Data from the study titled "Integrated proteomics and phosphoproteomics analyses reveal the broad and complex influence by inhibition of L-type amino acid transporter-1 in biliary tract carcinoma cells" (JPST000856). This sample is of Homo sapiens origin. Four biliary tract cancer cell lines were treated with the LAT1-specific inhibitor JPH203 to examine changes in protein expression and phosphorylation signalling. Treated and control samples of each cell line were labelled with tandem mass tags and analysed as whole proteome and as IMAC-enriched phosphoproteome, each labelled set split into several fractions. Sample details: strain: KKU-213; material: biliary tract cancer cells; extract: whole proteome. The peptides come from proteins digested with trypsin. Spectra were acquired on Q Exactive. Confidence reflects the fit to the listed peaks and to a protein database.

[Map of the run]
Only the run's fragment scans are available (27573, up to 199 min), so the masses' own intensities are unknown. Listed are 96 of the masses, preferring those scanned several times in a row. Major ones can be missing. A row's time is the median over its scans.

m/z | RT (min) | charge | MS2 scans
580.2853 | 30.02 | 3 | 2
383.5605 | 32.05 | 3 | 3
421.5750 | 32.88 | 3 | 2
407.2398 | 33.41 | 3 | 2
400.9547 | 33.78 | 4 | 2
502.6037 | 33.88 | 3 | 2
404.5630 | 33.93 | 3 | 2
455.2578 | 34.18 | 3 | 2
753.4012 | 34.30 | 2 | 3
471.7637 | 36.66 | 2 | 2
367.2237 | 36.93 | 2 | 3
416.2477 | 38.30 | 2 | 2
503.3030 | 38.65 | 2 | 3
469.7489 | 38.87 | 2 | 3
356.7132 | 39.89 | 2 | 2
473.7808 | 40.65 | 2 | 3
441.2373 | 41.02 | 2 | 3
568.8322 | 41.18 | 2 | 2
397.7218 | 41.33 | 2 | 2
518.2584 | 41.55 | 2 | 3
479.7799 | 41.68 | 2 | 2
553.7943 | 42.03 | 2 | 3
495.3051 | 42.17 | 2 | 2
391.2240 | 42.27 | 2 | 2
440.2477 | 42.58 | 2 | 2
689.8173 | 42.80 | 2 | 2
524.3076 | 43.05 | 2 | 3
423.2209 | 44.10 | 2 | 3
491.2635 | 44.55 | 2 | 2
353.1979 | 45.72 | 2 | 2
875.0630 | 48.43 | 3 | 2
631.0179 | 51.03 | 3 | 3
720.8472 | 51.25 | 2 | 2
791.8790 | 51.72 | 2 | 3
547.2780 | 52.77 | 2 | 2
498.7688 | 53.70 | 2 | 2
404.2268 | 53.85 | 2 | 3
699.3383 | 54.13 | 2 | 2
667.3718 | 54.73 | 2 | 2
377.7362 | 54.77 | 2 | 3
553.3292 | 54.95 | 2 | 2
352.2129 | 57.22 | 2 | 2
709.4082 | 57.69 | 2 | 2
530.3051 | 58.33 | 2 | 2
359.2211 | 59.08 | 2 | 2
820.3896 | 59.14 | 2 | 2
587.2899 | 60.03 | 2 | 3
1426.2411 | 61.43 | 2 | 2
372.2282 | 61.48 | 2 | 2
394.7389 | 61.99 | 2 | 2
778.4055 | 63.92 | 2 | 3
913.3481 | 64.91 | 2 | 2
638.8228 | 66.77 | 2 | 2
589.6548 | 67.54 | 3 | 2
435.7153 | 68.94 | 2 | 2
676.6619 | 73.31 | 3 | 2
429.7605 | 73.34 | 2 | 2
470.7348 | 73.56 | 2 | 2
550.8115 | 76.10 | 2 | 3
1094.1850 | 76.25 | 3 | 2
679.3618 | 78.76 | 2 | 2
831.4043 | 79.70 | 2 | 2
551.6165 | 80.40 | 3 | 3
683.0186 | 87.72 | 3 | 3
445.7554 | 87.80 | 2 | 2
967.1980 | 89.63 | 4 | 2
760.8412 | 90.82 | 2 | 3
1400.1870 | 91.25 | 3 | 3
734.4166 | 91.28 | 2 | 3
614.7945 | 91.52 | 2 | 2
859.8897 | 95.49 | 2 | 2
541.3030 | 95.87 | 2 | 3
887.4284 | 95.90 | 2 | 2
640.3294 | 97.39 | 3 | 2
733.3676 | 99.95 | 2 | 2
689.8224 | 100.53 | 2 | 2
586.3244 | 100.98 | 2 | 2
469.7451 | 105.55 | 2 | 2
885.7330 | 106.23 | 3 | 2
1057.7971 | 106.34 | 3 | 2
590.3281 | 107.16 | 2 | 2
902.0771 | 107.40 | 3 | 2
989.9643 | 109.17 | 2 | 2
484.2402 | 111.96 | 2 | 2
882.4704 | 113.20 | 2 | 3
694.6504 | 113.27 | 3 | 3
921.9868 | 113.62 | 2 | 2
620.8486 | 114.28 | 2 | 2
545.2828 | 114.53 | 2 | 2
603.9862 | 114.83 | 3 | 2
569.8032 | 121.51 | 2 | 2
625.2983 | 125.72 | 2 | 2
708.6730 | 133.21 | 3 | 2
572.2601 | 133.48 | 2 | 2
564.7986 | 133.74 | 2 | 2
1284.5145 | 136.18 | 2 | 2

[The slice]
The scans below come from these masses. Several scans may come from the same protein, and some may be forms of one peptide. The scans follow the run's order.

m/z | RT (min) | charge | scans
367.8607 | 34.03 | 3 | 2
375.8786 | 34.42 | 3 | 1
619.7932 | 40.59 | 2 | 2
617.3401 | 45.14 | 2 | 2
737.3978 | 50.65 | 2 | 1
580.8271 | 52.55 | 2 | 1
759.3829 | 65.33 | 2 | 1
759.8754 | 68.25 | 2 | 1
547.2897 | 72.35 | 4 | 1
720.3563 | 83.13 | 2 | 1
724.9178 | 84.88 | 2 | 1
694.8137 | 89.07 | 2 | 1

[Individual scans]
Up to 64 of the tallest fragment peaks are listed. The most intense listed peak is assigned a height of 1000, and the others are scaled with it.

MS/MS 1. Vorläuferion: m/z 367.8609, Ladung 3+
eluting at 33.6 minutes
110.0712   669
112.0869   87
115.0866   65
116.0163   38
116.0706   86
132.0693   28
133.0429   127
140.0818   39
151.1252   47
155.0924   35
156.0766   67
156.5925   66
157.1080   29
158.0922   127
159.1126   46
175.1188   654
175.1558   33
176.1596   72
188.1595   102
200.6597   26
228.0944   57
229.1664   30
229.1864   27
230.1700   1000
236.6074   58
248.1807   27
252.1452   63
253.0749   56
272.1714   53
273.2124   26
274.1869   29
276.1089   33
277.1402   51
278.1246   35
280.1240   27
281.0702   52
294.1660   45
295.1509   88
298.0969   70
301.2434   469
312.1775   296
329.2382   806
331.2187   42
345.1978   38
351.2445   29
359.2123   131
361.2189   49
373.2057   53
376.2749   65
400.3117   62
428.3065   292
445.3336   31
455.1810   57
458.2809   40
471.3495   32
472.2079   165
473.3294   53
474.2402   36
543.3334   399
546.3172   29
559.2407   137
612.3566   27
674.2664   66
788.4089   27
Candidate sequences:
1. [+229.1629]-VVN[+0.9840]SC[+57.0215]HR | 99%
Assigned peaks:
110.0712   669 (imm H)
112.0869   87 (imm R-NH3)
115.0866   65 (?)
116.0163   38 (?)
116.0706   86 (?)
132.0693   28 (?)
133.0429   127 (imm C(cam))
140.0818   39 (?)
151.1252   47 (?)
155.0924   35 (?)
156.0766   67 (?)
156.5925   66 (y2^2)
157.1080   29 (y1-H2O)
158.0922   127 (y1-NH3)
159.1126   46 (?)
175.1188   654 (y1)
175.1558   33 (?)
176.1596   72 (?)
188.1595   102 (?)
200.6597   26 (?)
228.0944   57 (y3-NH3^2)
229.1664   30 (?)
229.1864   27 (?)
230.1700   1000 (intact tag)
236.6074   58 (y3^2)
248.1807   27 (?)
252.1452   63 (?)
253.0749   56 (?)
272.1714   53 (?)
273.2124   26 (?)
274.1869   29 (?)
276.1089   33 (?)
277.1402   51 (?)
278.1246   35 (?)
280.1240   27 (y4^2)
281.0702   52 (?)
294.1660   45 (y2-H2O)
295.1509   88 (y2-NH3)
298.0969   70 (int. C[+57.0215]H)
301.2434   469 (a1)
312.1775   296 (y2)
329.2382   806 (b1)
331.2187   42 (?)
345.1978   38 (?)
351.2445   29 (?)
359.2123   131 (?)
361.2189   49 (?)
373.2057   53 (?)
376.2749   65 (?)
400.3117   62 (a2)
428.3065   292 (b2)
445.3336   31 (?)
455.1810   57 (y3-NH3)
458.2809   40 (?)
471.3495   32 (?)
472.2079   165 (y3)
473.3294   53 (?)
474.2402   36 (?)
543.3334   399 (b3)
546.3172   29 (?)
559.2407   137 (y4)
612.3566   27 (b4-H2O)
674.2664   66 (y5)
788.4089   27 (?)

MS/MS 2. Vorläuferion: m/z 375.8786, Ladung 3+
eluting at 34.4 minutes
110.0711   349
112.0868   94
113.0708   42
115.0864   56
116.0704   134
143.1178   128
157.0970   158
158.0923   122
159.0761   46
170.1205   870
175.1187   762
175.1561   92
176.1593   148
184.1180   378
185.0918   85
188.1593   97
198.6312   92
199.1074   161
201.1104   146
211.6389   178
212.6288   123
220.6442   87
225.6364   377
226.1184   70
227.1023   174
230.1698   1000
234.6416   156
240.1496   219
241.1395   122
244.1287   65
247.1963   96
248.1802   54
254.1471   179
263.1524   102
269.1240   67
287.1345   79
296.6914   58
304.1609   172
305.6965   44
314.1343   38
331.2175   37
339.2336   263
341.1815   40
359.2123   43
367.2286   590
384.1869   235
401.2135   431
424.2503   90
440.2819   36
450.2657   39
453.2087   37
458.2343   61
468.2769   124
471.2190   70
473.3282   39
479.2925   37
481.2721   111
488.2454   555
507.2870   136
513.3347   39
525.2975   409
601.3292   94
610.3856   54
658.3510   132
Candidate sequences:
1. [+229.1629]-HTGISPER | 99%
Assigned peaks:
110.0711   349 (imm H)
112.0868   94 (imm R-NH3)
113.0708   42 (?)
115.0864   56 (?)
116.0704   134 (?)
143.1178   128 (?)
157.0970   158 (int. SP-CO)
158.0923   122 (y1-NH3)
159.0761   46 (int. TG)
170.1205   870 (?)
175.1187   762 (y1)
175.1561   92 (?)
176.1593   148 (?)
184.1180   378 (b1^2)
185.0918   85 (int. SP)
188.1593   97 (?)
198.6312   92 (?)
199.1074   161 (int. PE-CO)
201.1104   146 (y3^2)
211.6389   178 (?)
212.6288   123 (?)
220.6442   87 (?)
225.6364   377 (b2-H2O^2)
226.1184   70 (?)
227.1023   174 (int. PE)
230.1698   1000 (intact tag)
234.6416   156 (b2^2)
240.1496   219 (?)
241.1395   122 (?)
244.1287   65 (?)
247.1963   96 (?)
248.1802   54 (?)
254.1471   179 (b3-H2O^2)
263.1524   102 (b3^2)
269.1240   67 (?)
287.1345   79 (y2-NH3)
296.6914   58 (?)
304.1609   172 (y2)
305.6965   44 (?)
314.1343   38 (int. SPE)
331.2175   37 (?)
339.2336   263 (a1)
341.1815   40 (?)
359.2123   43 (?)
367.2286   590 (b1)
384.1869   235 (y3-NH3)
401.2135   431 (y3)
424.2503   90 (?)
440.2819   36 (a2)
450.2657   39 (b2-H2O)
453.2087   37 (?)
458.2343   61 (?)
468.2769   124 (b2)
471.2190   70 (y4-NH3)
473.3282   39 (?)
479.2925   37 (?)
481.2721   111 (?)
488.2454   555 (y4)
507.2870   136 (b3-H2O)
513.3347   39 (?)
525.2975   409 (b3)
601.3292   94 (y5)
610.3856   54 (?)
658.3510   132 (y6)

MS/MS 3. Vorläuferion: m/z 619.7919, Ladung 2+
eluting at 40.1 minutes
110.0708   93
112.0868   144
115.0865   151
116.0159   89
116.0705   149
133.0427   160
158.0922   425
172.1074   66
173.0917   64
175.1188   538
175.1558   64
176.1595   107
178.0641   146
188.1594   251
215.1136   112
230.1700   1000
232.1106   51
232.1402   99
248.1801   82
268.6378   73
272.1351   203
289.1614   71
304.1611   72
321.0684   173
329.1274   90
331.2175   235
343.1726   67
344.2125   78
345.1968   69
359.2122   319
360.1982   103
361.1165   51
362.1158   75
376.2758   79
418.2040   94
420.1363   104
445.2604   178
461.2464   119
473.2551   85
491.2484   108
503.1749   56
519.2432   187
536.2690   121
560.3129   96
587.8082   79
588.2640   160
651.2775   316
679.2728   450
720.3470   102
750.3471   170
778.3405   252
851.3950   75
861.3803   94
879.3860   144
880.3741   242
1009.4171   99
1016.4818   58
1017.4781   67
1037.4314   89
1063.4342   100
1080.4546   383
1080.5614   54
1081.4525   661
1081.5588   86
Candidate sequences:
1. [+229.1629]-EC[+57.0215]C[+57.0215]VTAGGR | 99%
Assigned peaks:
110.0708   93 (?)
112.0868   144 (imm R-NH3)
115.0865   151 (?)
116.0159   89 (?)
116.0705   149 (?)
133.0427   160 (imm C(cam))
158.0922   425 (y1-NH3)
172.1074   66 (?)
173.0917   64 (int. TA)
175.1188   538 (y1)
175.1558   64 (?)
176.1595   107 (?)
178.0641   146 (?)
188.1594   251 (?)
215.1136   112 (y2-NH3)
230.1700   1000 (intact tag)
232.1106   51 (?)
232.1402   99 (y2)
248.1801   82 (?)
268.6378   73 (?)
272.1351   203 (y3-NH3)
289.1614   71 (y3)
304.1611   72 (?)
321.0684   173 (int. C[+57.0215]C[+57.0215])
329.1274   90 (?)
331.2175   235 (a1)
343.1726   67 (y4-NH3)
344.2125   78 (?)
345.1968   69 (?)
359.2122   319 (b1)
360.1982   103 (y4)
361.1165   51 (?)
362.1158   75 (?)
376.2758   79 (?)
418.2040   94 (?)
420.1363   104 (int. C[+57.0215]C[+57.0215]V)
445.2604   178 (?)
461.2464   119 (y5)
473.2551   85 (?)
491.2484   108 (a2)
503.1749   56 (?)
519.2432   187 (b2)
536.2690   121 (?)
560.3129   96 (y6)
587.8082   79 (?)
588.2640   160 (?)
651.2775   316 (a3)
679.2728   450 (b3)
720.3470   102 (y7)
750.3471   170 (a4)
778.3405   252 (b4)
851.3950   75 (a5)
861.3803   94 (b5-H2O)
879.3860   144 (b5)
880.3741   242 (y8)
1009.4171   99 (?)
1016.4818   58 (?)
1017.4781   67 (?)
1037.4314   89 (?)
1063.4342   100 (?)
1080.4546   383 (?)
1080.5614   54 (?)
1081.4525   661 (?)
1081.5588   86 (?)

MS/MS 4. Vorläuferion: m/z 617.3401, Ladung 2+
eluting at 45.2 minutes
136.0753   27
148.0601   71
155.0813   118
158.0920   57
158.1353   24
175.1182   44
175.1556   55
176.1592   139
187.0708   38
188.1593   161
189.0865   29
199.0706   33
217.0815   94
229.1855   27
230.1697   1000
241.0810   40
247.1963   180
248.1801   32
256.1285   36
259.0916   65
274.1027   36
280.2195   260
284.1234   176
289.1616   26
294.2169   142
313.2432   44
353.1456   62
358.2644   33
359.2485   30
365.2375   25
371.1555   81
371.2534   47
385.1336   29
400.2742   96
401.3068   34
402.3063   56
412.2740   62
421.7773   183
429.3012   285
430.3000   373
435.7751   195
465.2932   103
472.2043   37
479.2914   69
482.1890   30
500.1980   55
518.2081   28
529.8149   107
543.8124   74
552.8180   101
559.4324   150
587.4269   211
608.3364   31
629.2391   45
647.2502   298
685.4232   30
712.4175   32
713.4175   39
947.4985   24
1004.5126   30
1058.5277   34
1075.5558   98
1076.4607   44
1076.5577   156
Candidate sequences: not identified

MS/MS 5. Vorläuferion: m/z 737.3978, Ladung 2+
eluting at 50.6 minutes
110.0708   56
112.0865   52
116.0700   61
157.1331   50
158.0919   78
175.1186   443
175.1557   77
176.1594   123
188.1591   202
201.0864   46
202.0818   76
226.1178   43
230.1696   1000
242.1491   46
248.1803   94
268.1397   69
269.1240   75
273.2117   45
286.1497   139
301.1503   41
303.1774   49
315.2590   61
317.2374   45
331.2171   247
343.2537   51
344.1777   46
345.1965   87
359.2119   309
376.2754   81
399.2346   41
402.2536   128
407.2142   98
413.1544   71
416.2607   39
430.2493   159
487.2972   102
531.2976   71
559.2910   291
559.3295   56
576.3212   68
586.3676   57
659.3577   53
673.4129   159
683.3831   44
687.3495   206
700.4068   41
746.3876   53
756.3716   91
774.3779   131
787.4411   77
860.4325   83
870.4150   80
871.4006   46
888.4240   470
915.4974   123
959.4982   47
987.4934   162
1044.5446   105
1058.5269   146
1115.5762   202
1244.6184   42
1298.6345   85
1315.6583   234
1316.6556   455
Candidate sequences:
1. [+229.1629]-EAEQSNVALQR | 99%
Assigned peaks:
110.0708   56 (?)
112.0865   52 (imm R-NH3)
116.0700   61 (?)
157.1331   50 (?)
158.0919   78 (y1-NH3)
175.1186   443 (y1)
175.1557   77 (?)
176.1594   123 (?)
188.1591   202 (?)
201.0864   46 (int. AE)
202.0818   76 (int. SN)
226.1178   43 (?)
230.1696   1000 (intact tag)
242.1491   46 (int. LQ)
248.1803   94 (?)
268.1397   69 (?)
269.1240   75 (?)
273.2117   45 (?)
286.1497   139 (y2-NH3)
301.1503   41 (int. SNV)
303.1774   49 (y2)
315.2590   61 (?)
317.2374   45 (?)
331.2171   247 (a1)
343.2537   51 (?)
344.1777   46 (?)
345.1965   87 (?)
359.2119   309 (b1)
376.2754   81 (?)
399.2346   41 (y3-NH3)
402.2536   128 (a2)
407.2142   98 (?)
413.1544   71 (?)
416.2607   39 (y3)
430.2493   159 (b2)
487.2972   102 (y4)
531.2976   71 (a3)
559.2910   291 (b3)
559.3295   56 (?)
576.3212   68 (?)
586.3676   57 (y5)
659.3577   53 (a4)
673.4129   159 (?)
683.3831   44 (y6-NH3)
687.3495   206 (b4)
700.4068   41 (y6)
746.3876   53 (a5)
756.3716   91 (b5-H2O)
774.3779   131 (b5)
787.4411   77 (y7)
860.4325   83 (a6)
870.4150   80 (b6-H2O)
871.4006   46 (b6-NH3)
888.4240   470 (b6)
915.4974   123 (y8)
959.4982   47 (a7)
987.4934   162 (b7)
1044.5446   105 (y9)
1058.5269   146 (b8)
1115.5762   202 (y10)
1244.6184   42 (?)
1298.6345   85 (?)
1315.6583   234 (?)
1316.6556   455 (?)

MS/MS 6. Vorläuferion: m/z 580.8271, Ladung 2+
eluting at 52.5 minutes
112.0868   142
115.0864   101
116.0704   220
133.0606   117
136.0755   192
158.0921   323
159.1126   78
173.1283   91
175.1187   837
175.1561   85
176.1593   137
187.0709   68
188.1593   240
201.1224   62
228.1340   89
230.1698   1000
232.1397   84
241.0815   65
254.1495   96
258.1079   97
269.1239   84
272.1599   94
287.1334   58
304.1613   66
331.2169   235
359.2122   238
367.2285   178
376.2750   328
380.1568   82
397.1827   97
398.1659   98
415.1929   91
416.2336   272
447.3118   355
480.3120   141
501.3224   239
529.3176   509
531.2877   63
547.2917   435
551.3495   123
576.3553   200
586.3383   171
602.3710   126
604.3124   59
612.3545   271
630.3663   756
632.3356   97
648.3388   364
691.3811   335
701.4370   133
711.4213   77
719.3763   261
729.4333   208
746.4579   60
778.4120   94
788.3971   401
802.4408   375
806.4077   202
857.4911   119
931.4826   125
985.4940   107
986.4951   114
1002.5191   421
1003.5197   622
Candidate sequences:
1. [+229.1629]-EGLTVQER | 99%
Assigned peaks:
112.0868   142 (imm R-NH3)
115.0864   101 (?)
116.0704   220 (?)
133.0606   117 (?)
136.0755   192 (?)
158.0921   323 (y1-NH3)
159.1126   78 (?)
173.1283   91 (?)
175.1187   837 (y1)
175.1561   85 (?)
176.1593   137 (?)
187.0709   68 (?)
188.1593   240 (?)
201.1224   62 (?)
228.1340   89 (?)
230.1698   1000 (intact tag)
232.1397   84 (?)
241.0815   65 (?)
254.1495   96 (int. GLT-H2O)
258.1079   97 (?)
269.1239   84 (?)
272.1599   94 (int. GLT)
287.1334   58 (y2-NH3)
304.1613   66 (y2)
331.2169   235 (a1)
359.2122   238 (b1)
367.2285   178 (?)
376.2750   328 (?)
380.1568   82 (?)
397.1827   97 (?)
398.1659   98 (?)
415.1929   91 (y3-NH3)
416.2336   272 (b2)
447.3118   355 (?)
480.3120   141 (?)
501.3224   239 (a3)
529.3176   509 (b3)
531.2877   63 (y4)
547.2917   435 (?)
551.3495   123 (?)
576.3553   200 (?)
586.3383   171 (?)
602.3710   126 (a4)
604.3124   59 (?)
612.3545   271 (b4-H2O)
630.3663   756 (b4)
632.3356   97 (y5)
648.3388   364 (?)
691.3811   335 (?)
701.4370   133 (a5)
711.4213   77 (b5-H2O)
719.3763   261 (?)
729.4333   208 (b5)
746.4579   60 (?)
778.4120   94 (?)
788.3971   401 (?)
802.4408   375 (y7)
806.4077   202 (?)
857.4911   119 (b6)
931.4826   125 (?)
985.4940   107 (?)
986.4951   114 (?)
1002.5191   421 (?)
1003.5197   622 (?)

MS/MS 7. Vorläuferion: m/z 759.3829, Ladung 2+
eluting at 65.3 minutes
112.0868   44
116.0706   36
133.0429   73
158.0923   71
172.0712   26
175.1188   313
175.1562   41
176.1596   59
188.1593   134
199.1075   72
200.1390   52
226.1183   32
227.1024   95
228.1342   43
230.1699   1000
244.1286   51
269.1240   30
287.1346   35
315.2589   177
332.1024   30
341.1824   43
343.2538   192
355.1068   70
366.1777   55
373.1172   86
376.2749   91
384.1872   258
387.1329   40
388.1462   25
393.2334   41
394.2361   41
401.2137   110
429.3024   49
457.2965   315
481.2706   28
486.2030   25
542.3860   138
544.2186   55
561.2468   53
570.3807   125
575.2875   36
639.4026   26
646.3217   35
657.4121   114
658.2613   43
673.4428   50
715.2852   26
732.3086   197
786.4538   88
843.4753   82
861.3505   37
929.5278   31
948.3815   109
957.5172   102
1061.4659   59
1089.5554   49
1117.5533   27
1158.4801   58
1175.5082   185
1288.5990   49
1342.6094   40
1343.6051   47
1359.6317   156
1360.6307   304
Candidate sequences:
1. [+229.1629]-INISEGNC[+57.0215]PER | 99%
Assigned peaks:
112.0868   44 (imm R-NH3)
116.0706   36 (?)
133.0429   73 (imm C(cam))
158.0923   71 (y1-NH3)
172.0712   26 (int. GN)
175.1188   313 (y1)
175.1562   41 (?)
176.1596   59 (?)
188.1593   134 (?)
199.1075   72 (int. PE-CO)
200.1390   52 (int. NI-CO)
226.1183   32 (?)
227.1024   95 (int. PE)
228.1342   43 (int. NI)
230.1699   1000 (intact tag)
244.1286   51 (?)
269.1240   30 (?)
287.1346   35 (y2-NH3)
315.2589   177 (a1)
332.1024   30 (int. GNC[+57.0215])
341.1824   43 (?)
343.2538   192 (b1)
355.1068   70 (?)
366.1777   55 (?)
373.1172   86 (?)
376.2749   91 (?)
384.1872   258 (y3-NH3)
387.1329   40 (int. C[+57.0215]PE)
388.1462   25 (int. SEGN)
393.2334   41 (?)
394.2361   41 (?)
401.2137   110 (y3)
429.3024   49 (a2)
457.2965   315 (b2)
481.2706   28 (?)
486.2030   25 (?)
542.3860   138 (a3)
544.2186   55 (y4-NH3)
561.2468   53 (y4)
570.3807   125 (b3)
575.2875   36 (?)
639.4026   26 (b4-H2O)
646.3217   35 (?)
657.4121   114 (b4)
658.2613   43 (y5-NH3)
673.4428   50 (?)
715.2852   26 (y6-NH3)
732.3086   197 (y6)
786.4538   88 (b5)
843.4753   82 (b6)
861.3505   37 (y7)
929.5278   31 (a7)
948.3815   109 (y8)
957.5172   102 (b7)
1061.4659   59 (y9)
1089.5554   49 (a8)
1117.5533   27 (b8)
1158.4801   58 (y10-NH3)
1175.5082   185 (y10)
1288.5990   49 (?)
1342.6094   40 (?)
1343.6051   47 (?)
1359.6317   156 (?)
1360.6307   304 (?)

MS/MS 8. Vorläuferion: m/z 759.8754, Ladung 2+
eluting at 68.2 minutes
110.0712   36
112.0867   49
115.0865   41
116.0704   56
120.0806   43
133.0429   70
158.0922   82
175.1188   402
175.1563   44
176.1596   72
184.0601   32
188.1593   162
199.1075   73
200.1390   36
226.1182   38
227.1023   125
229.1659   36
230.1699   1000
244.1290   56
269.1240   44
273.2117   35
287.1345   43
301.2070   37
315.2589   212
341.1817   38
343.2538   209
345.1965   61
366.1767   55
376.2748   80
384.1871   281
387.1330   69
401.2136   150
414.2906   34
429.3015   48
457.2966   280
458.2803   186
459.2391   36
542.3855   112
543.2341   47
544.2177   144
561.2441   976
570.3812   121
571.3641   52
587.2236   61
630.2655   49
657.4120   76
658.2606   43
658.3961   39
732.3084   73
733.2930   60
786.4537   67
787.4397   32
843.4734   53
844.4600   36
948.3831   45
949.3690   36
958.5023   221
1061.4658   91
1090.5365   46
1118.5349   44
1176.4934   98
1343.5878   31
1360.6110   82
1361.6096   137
Against scan 7, the neutral mass is about 0.99 Da heavier. Recurring here: that scan's b1, y1, y3, y4, y6, y8 and y9. Moved by the same mass: that scan's b2 to 458.2803, b3 to 571.3641, b4 to 658.3961, b5 to 787.4397, b6 to 844.4600.
Candidate sequences:
1. [+229.1629]-IN[+0.9840]ISEGNC[+57.0215]PER | 80%
2. [+229.1629]-INISEGN[+0.9840]C[+57.0215]PER | 20%
The doubt is over which residue is modified.
Assigned peaks for the leading candidate:
110.0712   36 (?)
112.0867   49 (imm R-NH3)
115.0865   41 (?)
116.0704   56 (?)
120.0806   43 (?)
133.0429   70 (imm C(cam))
158.0922   82 (y1-NH3)
175.1188   402 (y1)
175.1563   44 (?)
176.1596   72 (?)
184.0601   32 (?)
188.1593   162 (?)
199.1075   73 (int. PE-CO)
200.1390   36 (?)
226.1182   38 (?)
227.1023   125 (int. PE)
229.1659   36 (?)
230.1699   1000 (intact tag)
244.1290   56 (?)
269.1240   44 (?)
273.2117   35 (?)
287.1345   43 (y2-NH3)
301.2070   37 (?)
315.2589   212 (a1)
341.1817   38 (?)
343.2538   209 (b1)
345.1965   61 (?)
366.1767   55 (?)
376.2748   80 (?)
384.1871   281 (y3-NH3)
387.1330   69 (int. C[+57.0215]PE)
401.2136   150 (y3)
414.2906   34 (?)
429.3015   48 (?)
457.2966   280 (?)
458.2803   186 (b2)
459.2391   36 (?)
542.3855   112 (?)
543.2341   47 (y4-H2O)
544.2177   144 (y4-NH3)
561.2441   976 (y4)
570.3812   121 (?)
571.3641   52 (b3)
587.2236   61 (?)
630.2655   49 (?)
657.4120   76 (?)
658.2606   43 (y5-NH3)
658.3961   39 (b4)
732.3084   73 (y6)
733.2930   60 (?)
786.4537   67 (?)
787.4397   32 (b5)
843.4734   53 (?)
844.4600   36 (b6)
948.3831   45 (y8)
949.3690   36 (?)
958.5023   221 (b7)
1061.4658   91 (y9)
1090.5365   46 (a8)
1118.5349   44 (b8)
1176.4934   98 (y10)
1343.5878   31 (?)
1360.6110   82 (?)
1361.6096   137 (?)

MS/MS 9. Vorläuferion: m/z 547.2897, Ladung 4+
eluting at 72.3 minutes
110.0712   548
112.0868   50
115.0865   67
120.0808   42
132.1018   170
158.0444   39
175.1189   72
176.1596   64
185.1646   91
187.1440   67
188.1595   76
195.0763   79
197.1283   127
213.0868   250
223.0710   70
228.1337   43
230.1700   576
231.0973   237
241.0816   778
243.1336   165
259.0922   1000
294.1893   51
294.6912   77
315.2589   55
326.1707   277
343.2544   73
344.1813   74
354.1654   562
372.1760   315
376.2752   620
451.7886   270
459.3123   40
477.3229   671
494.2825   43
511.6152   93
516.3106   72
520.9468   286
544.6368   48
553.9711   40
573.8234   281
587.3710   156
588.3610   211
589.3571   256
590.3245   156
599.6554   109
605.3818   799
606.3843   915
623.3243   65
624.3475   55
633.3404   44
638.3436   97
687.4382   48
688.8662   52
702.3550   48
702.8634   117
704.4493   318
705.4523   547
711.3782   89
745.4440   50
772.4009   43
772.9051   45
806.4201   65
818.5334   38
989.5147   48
Candidate sequences:
1. [+229.1629]-LK[+229.1629]SDEDEERVHEEL | 99%
Assigned peaks:
110.0712   548 (imm H)
112.0868   50 (imm R-NH3)
115.0865   67 (?)
120.0808   42 (?)
132.1018   170 (y1)
158.0444   39 (?)
175.1189   72 (?)
176.1596   64 (?)
185.1646   91 (?)
187.1440   67 (?)
188.1595   76 (?)
195.0763   79 (?)
197.1283   127 (?)
213.0868   250 (?)
223.0710   70 (?)
228.1337   43 (?)
230.1700   576 (intact tag)
231.0973   237 (?)
241.0816   778 (?)
243.1336   165 (y2-H2O)
259.0922   1000 (?)
294.1893   51 (?)
294.6912   77 (?)
315.2589   55 (a1)
326.1707   277 (?)
343.2544   73 (b1)
344.1813   74 (?)
354.1654   562 (?)
372.1760   315 (y3-H2O)
376.2752   620 (?)
451.7886   270 (b4^2)
459.3123   40 (?)
477.3229   671 (?)
494.2825   43 (?)
511.6152   93 (?)
516.3106   72 (b5^2)
520.9468   286 (b9^3)
544.6368   48 (?)
553.9711   40 (b10^3)
573.8234   281 (b6^2)
587.3710   156 (?)
588.3610   211 (?)
589.3571   256 (?)
590.3245   156 (?)
599.6554   109 (b11^3)
605.3818   799 (?)
606.3843   915 (?)
623.3243   65 (?)
624.3475   55 (?)
633.3404   44 (?)
638.3436   97 (b7^2)
687.4382   48 (?)
688.8662   52 (?)
702.3550   48 (?)
702.8634   117 (b8^2)
704.4493   318 (?)
705.4523   547 (?)
711.3782   89 (?)
745.4440   50 (?)
772.4009   43 (b9-NH3^2)
772.9051   45 (b9-NH3^2 isotope)
806.4201   65 (?)
818.5334   38 (?)
989.5147   48 (?)

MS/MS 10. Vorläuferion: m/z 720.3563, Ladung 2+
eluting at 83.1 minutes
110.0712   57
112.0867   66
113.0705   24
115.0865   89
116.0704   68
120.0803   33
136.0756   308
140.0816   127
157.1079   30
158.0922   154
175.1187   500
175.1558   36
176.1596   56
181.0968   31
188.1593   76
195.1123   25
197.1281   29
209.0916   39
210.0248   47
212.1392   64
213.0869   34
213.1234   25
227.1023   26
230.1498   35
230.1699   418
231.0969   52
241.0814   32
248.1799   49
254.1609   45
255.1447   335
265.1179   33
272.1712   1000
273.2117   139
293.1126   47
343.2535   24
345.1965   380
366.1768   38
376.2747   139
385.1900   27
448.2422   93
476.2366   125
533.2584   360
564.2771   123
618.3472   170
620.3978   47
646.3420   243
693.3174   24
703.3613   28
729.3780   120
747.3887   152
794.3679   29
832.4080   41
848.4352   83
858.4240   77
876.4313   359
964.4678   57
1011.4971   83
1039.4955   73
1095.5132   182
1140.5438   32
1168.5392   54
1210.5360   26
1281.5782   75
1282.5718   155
Candidate sequences:
1. [+229.1629]-DMGITEYEPR | 99%
Assigned peaks:
110.0712   57 (?)
112.0867   66 (imm R-NH3)
113.0705   24 (?)
115.0865   89 (?)
116.0704   68 (?)
120.0803   33 (?)
136.0756   308 (imm Y)
140.0816   127 (?)
157.1079   30 (y1-H2O)
158.0922   154 (y1-NH3)
175.1187   500 (y1)
175.1558   36 (?)
176.1596   56 (?)
181.0968   31 (?)
188.1593   76 (?)
195.1123   25 (?)
197.1281   29 (?)
209.0916   39 (int. EP-H2O)
210.0248   47 (?)
212.1392   64 (?)
213.0869   34 (int. TE-H2O)
213.1234   25 (?)
227.1023   26 (int. EP)
230.1498   35 (?)
230.1699   418 (intact tag)
231.0969   52 (int. TE)
241.0814   32 (?)
248.1799   49 (?)
254.1609   45 (y2-H2O)
255.1447   335 (y2-NH3)
265.1179   33 (int. EY-CO)
272.1712   1000 (y2)
273.2117   139 (?)
293.1126   47 (int. EY)
343.2535   24 (?)
345.1965   380 (b1)
366.1768   38 (?)
376.2747   139 (?)
385.1900   27 (?)
448.2422   93 (a2)
476.2366   125 (b2)
533.2584   360 (b3)
564.2771   123 (y4)
618.3472   170 (a4)
620.3978   47 (?)
646.3420   243 (b4)
693.3174   24 (y5)
703.3613   28 (?)
729.3780   120 (b5-H2O)
747.3887   152 (b5)
794.3679   29 (y6)
832.4080   41 (?)
848.4352   83 (a6)
858.4240   77 (b6-H2O)
876.4313   359 (b6)
964.4678   57 (y8)
1011.4971   83 (a7)
1039.4955   73 (b7)
1095.5132   182 (y9)
1140.5438   32 (a8)
1168.5392   54 (b8)
1210.5360   26 (?)
1281.5782   75 (?)
1282.5718   155 (?)

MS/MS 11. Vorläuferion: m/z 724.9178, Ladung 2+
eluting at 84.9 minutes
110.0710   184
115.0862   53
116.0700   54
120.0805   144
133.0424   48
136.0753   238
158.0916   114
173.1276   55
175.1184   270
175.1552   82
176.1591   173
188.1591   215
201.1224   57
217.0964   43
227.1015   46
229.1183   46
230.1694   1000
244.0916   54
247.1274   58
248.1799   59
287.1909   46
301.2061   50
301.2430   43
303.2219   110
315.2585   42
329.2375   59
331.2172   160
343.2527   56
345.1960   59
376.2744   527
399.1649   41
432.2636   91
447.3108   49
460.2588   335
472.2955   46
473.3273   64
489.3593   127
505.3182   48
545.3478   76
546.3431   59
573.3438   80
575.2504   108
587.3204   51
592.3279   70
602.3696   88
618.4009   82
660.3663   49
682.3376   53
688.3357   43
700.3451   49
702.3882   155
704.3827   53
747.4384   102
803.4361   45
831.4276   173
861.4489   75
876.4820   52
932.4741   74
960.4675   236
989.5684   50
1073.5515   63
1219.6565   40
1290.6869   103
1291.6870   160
Candidate sequences:
1. [+229.1629]-TEIEEELK[+229.1629] | 99%
Assigned peaks:
110.0710   184 (?)
115.0862   53 (?)
116.0700   54 (?)
120.0805   144 (?)
133.0424   48 (?)
136.0753   238 (?)
158.0916   114 (?)
173.1276   55 (?)
175.1184   270 (?)
175.1552   82 (?)
176.1591   173 (?)
188.1591   215 (?)
201.1224   57 (?)
217.0964   43 (?)
227.1015   46 (?)
229.1183   46 (?)
230.1694   1000 (intact tag)
244.0916   54 (?)
247.1274   58 (?)
248.1799   59 (?)
287.1909   46 (?)
301.2061   50 (?)
301.2430   43 (?)
303.2219   110 (a1)
315.2585   42 (?)
329.2375   59 (?)
331.2172   160 (b1)
343.2527   56 (?)
345.1960   59 (?)
376.2744   527 (y1)
399.1649   41 (?)
432.2636   91 (a2)
447.3108   49 (?)
460.2588   335 (b2)
472.2955   46 (?)
473.3273   64 (?)
489.3593   127 (y2)
505.3182   48 (?)
545.3478   76 (a3)
546.3431   59 (?)
573.3438   80 (b3)
575.2504   108 (?)
587.3204   51 (?)
592.3279   70 (?)
602.3696   88 (?)
618.4009   82 (y3)
660.3663   49 (?)
682.3376   53 (?)
688.3357   43 (?)
700.3451   49 (?)
702.3882   155 (b4)
704.3827   53 (?)
747.4384   102 (y4)
803.4361   45 (a5)
831.4276   173 (b5)
861.4489   75 (?)
876.4820   52 (y5)
932.4741   74 (a6)
960.4675   236 (b6)
989.5684   50 (y6)
1073.5515   63 (b7)
1219.6565   40 (?)
1290.6869   103 (?)
1291.6870   160 (?)

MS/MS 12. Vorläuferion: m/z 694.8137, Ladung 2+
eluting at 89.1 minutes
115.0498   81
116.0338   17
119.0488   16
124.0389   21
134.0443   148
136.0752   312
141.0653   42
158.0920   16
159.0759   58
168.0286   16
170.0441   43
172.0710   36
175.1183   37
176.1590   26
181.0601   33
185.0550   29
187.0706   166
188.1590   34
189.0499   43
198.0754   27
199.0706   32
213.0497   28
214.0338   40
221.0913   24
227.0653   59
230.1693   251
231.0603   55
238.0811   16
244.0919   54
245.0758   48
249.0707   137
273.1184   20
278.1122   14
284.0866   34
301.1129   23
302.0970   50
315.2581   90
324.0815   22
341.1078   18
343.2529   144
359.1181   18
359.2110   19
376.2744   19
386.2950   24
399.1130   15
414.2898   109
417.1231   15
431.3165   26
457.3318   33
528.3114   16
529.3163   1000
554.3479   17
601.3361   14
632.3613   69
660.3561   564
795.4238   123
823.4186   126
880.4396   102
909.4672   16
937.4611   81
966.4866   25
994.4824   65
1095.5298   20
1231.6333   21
Candidate sequences:
1. [+229.1629]-LADMYGGGEED as its M+3 isotope | 99%
Assigned peaks:
115.0498   81 (int. GG)
116.0338   17 (y1-H2O)
119.0488   16 (?)
124.0389   21 (?)
134.0443   148 (y1)
136.0752   312 (imm Y)
141.0653   42 (?)
158.0920   16 (?)
159.0759   58 (int. AD-CO)
168.0286   16 (?)
170.0441   43 (?)
172.0710   36 (int. GGG)
175.1183   37 (?)
176.1590   26 (?)
181.0601   33 (?)
185.0550   29 (?)
187.0706   166 (int. AD)
188.1590   34 (?)
189.0499   43 (?)
198.0754   27 (?)
199.0706   32 (?)
213.0497   28 (?)
214.0338   40 (?)
221.0913   24 (int. YG)
227.0653   59 (?)
230.1693   251 (intact tag)
231.0603   55 (?)
238.0811   16 (?)
244.0919   54 (int. GGE)
245.0758   48 (y2-H2O)
249.0707   137 (?)
273.1184   20 (?)
278.1122   14 (int. YGG)
284.0866   34 (?)
301.1129   23 (int. GGGE)
302.0970   50 (?)
315.2581   90 (a1)
324.0815   22 (?)
341.1078   18 (?)
343.2529   144 (b1)
359.1181   18 (?)
359.2110   19 (?)
376.2744   19 (?)
386.2950   24 (a2)
399.1130   15 (?)
414.2898   109 (b2)
417.1231   15 (?)
431.3165   26 (?)
457.3318   33 (?)
528.3114   16 (?)
529.3163   1000 (b3)
554.3479   17 (?)
601.3361   14 (?)
632.3613   69 (a4)
660.3561   564 (b4)
795.4238   123 (a5)
823.4186   126 (b5)
880.4396   102 (b6)
909.4672   16 (a7)
937.4611   81 (b7)
966.4866   25 (a8)
994.4824   65 (b8)
1095.5298   20 (?)
1231.6333   21 (?)

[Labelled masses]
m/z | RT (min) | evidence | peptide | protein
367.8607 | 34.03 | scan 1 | [+229.1629]-VVN[+0.9840]SC[+57.0215]HR | CCT5
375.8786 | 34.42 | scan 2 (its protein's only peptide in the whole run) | [+229.1629]-HTGISPER | USP11 (rests on one peptide)
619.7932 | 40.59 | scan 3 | [+229.1629]-EC[+57.0215]C[+57.0215]VTAGGR | RRP9
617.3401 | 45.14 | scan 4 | unlabelled | -
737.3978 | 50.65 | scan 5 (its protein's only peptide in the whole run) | [+229.1629]-EAEQSNVALQR | TUFT1 (rests on one peptide)
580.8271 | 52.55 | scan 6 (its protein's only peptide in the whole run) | [+229.1629]-EGLTVQER | MPRIP (rests on one peptide)
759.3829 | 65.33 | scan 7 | [+229.1629]-INISEGNC[+57.0215]PER | PCBP1 (or a close relative)
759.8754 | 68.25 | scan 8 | [+229.1629]-IN[+0.9840]ISEGNC[+57.0215]PER (site uncertain) | PCBP1 (or a close relative)
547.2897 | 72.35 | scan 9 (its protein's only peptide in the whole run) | [+229.1629]-LK[+229.1629]SDEDEERVHEEL | FKBP10 (rests on one peptide)
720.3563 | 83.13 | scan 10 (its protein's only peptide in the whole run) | [+229.1629]-DMGITEYEPR | TAF9B (or a close relative) (rests on one peptide)
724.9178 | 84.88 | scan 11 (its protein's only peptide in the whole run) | [+229.1629]-TEIEEELK[+229.1629] | BCL2L13 (rests on one peptide)
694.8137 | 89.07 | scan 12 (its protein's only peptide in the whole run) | [+229.1629]-LADMYGGGEED as its M+3 isotope | CDH4 (rests on one peptide)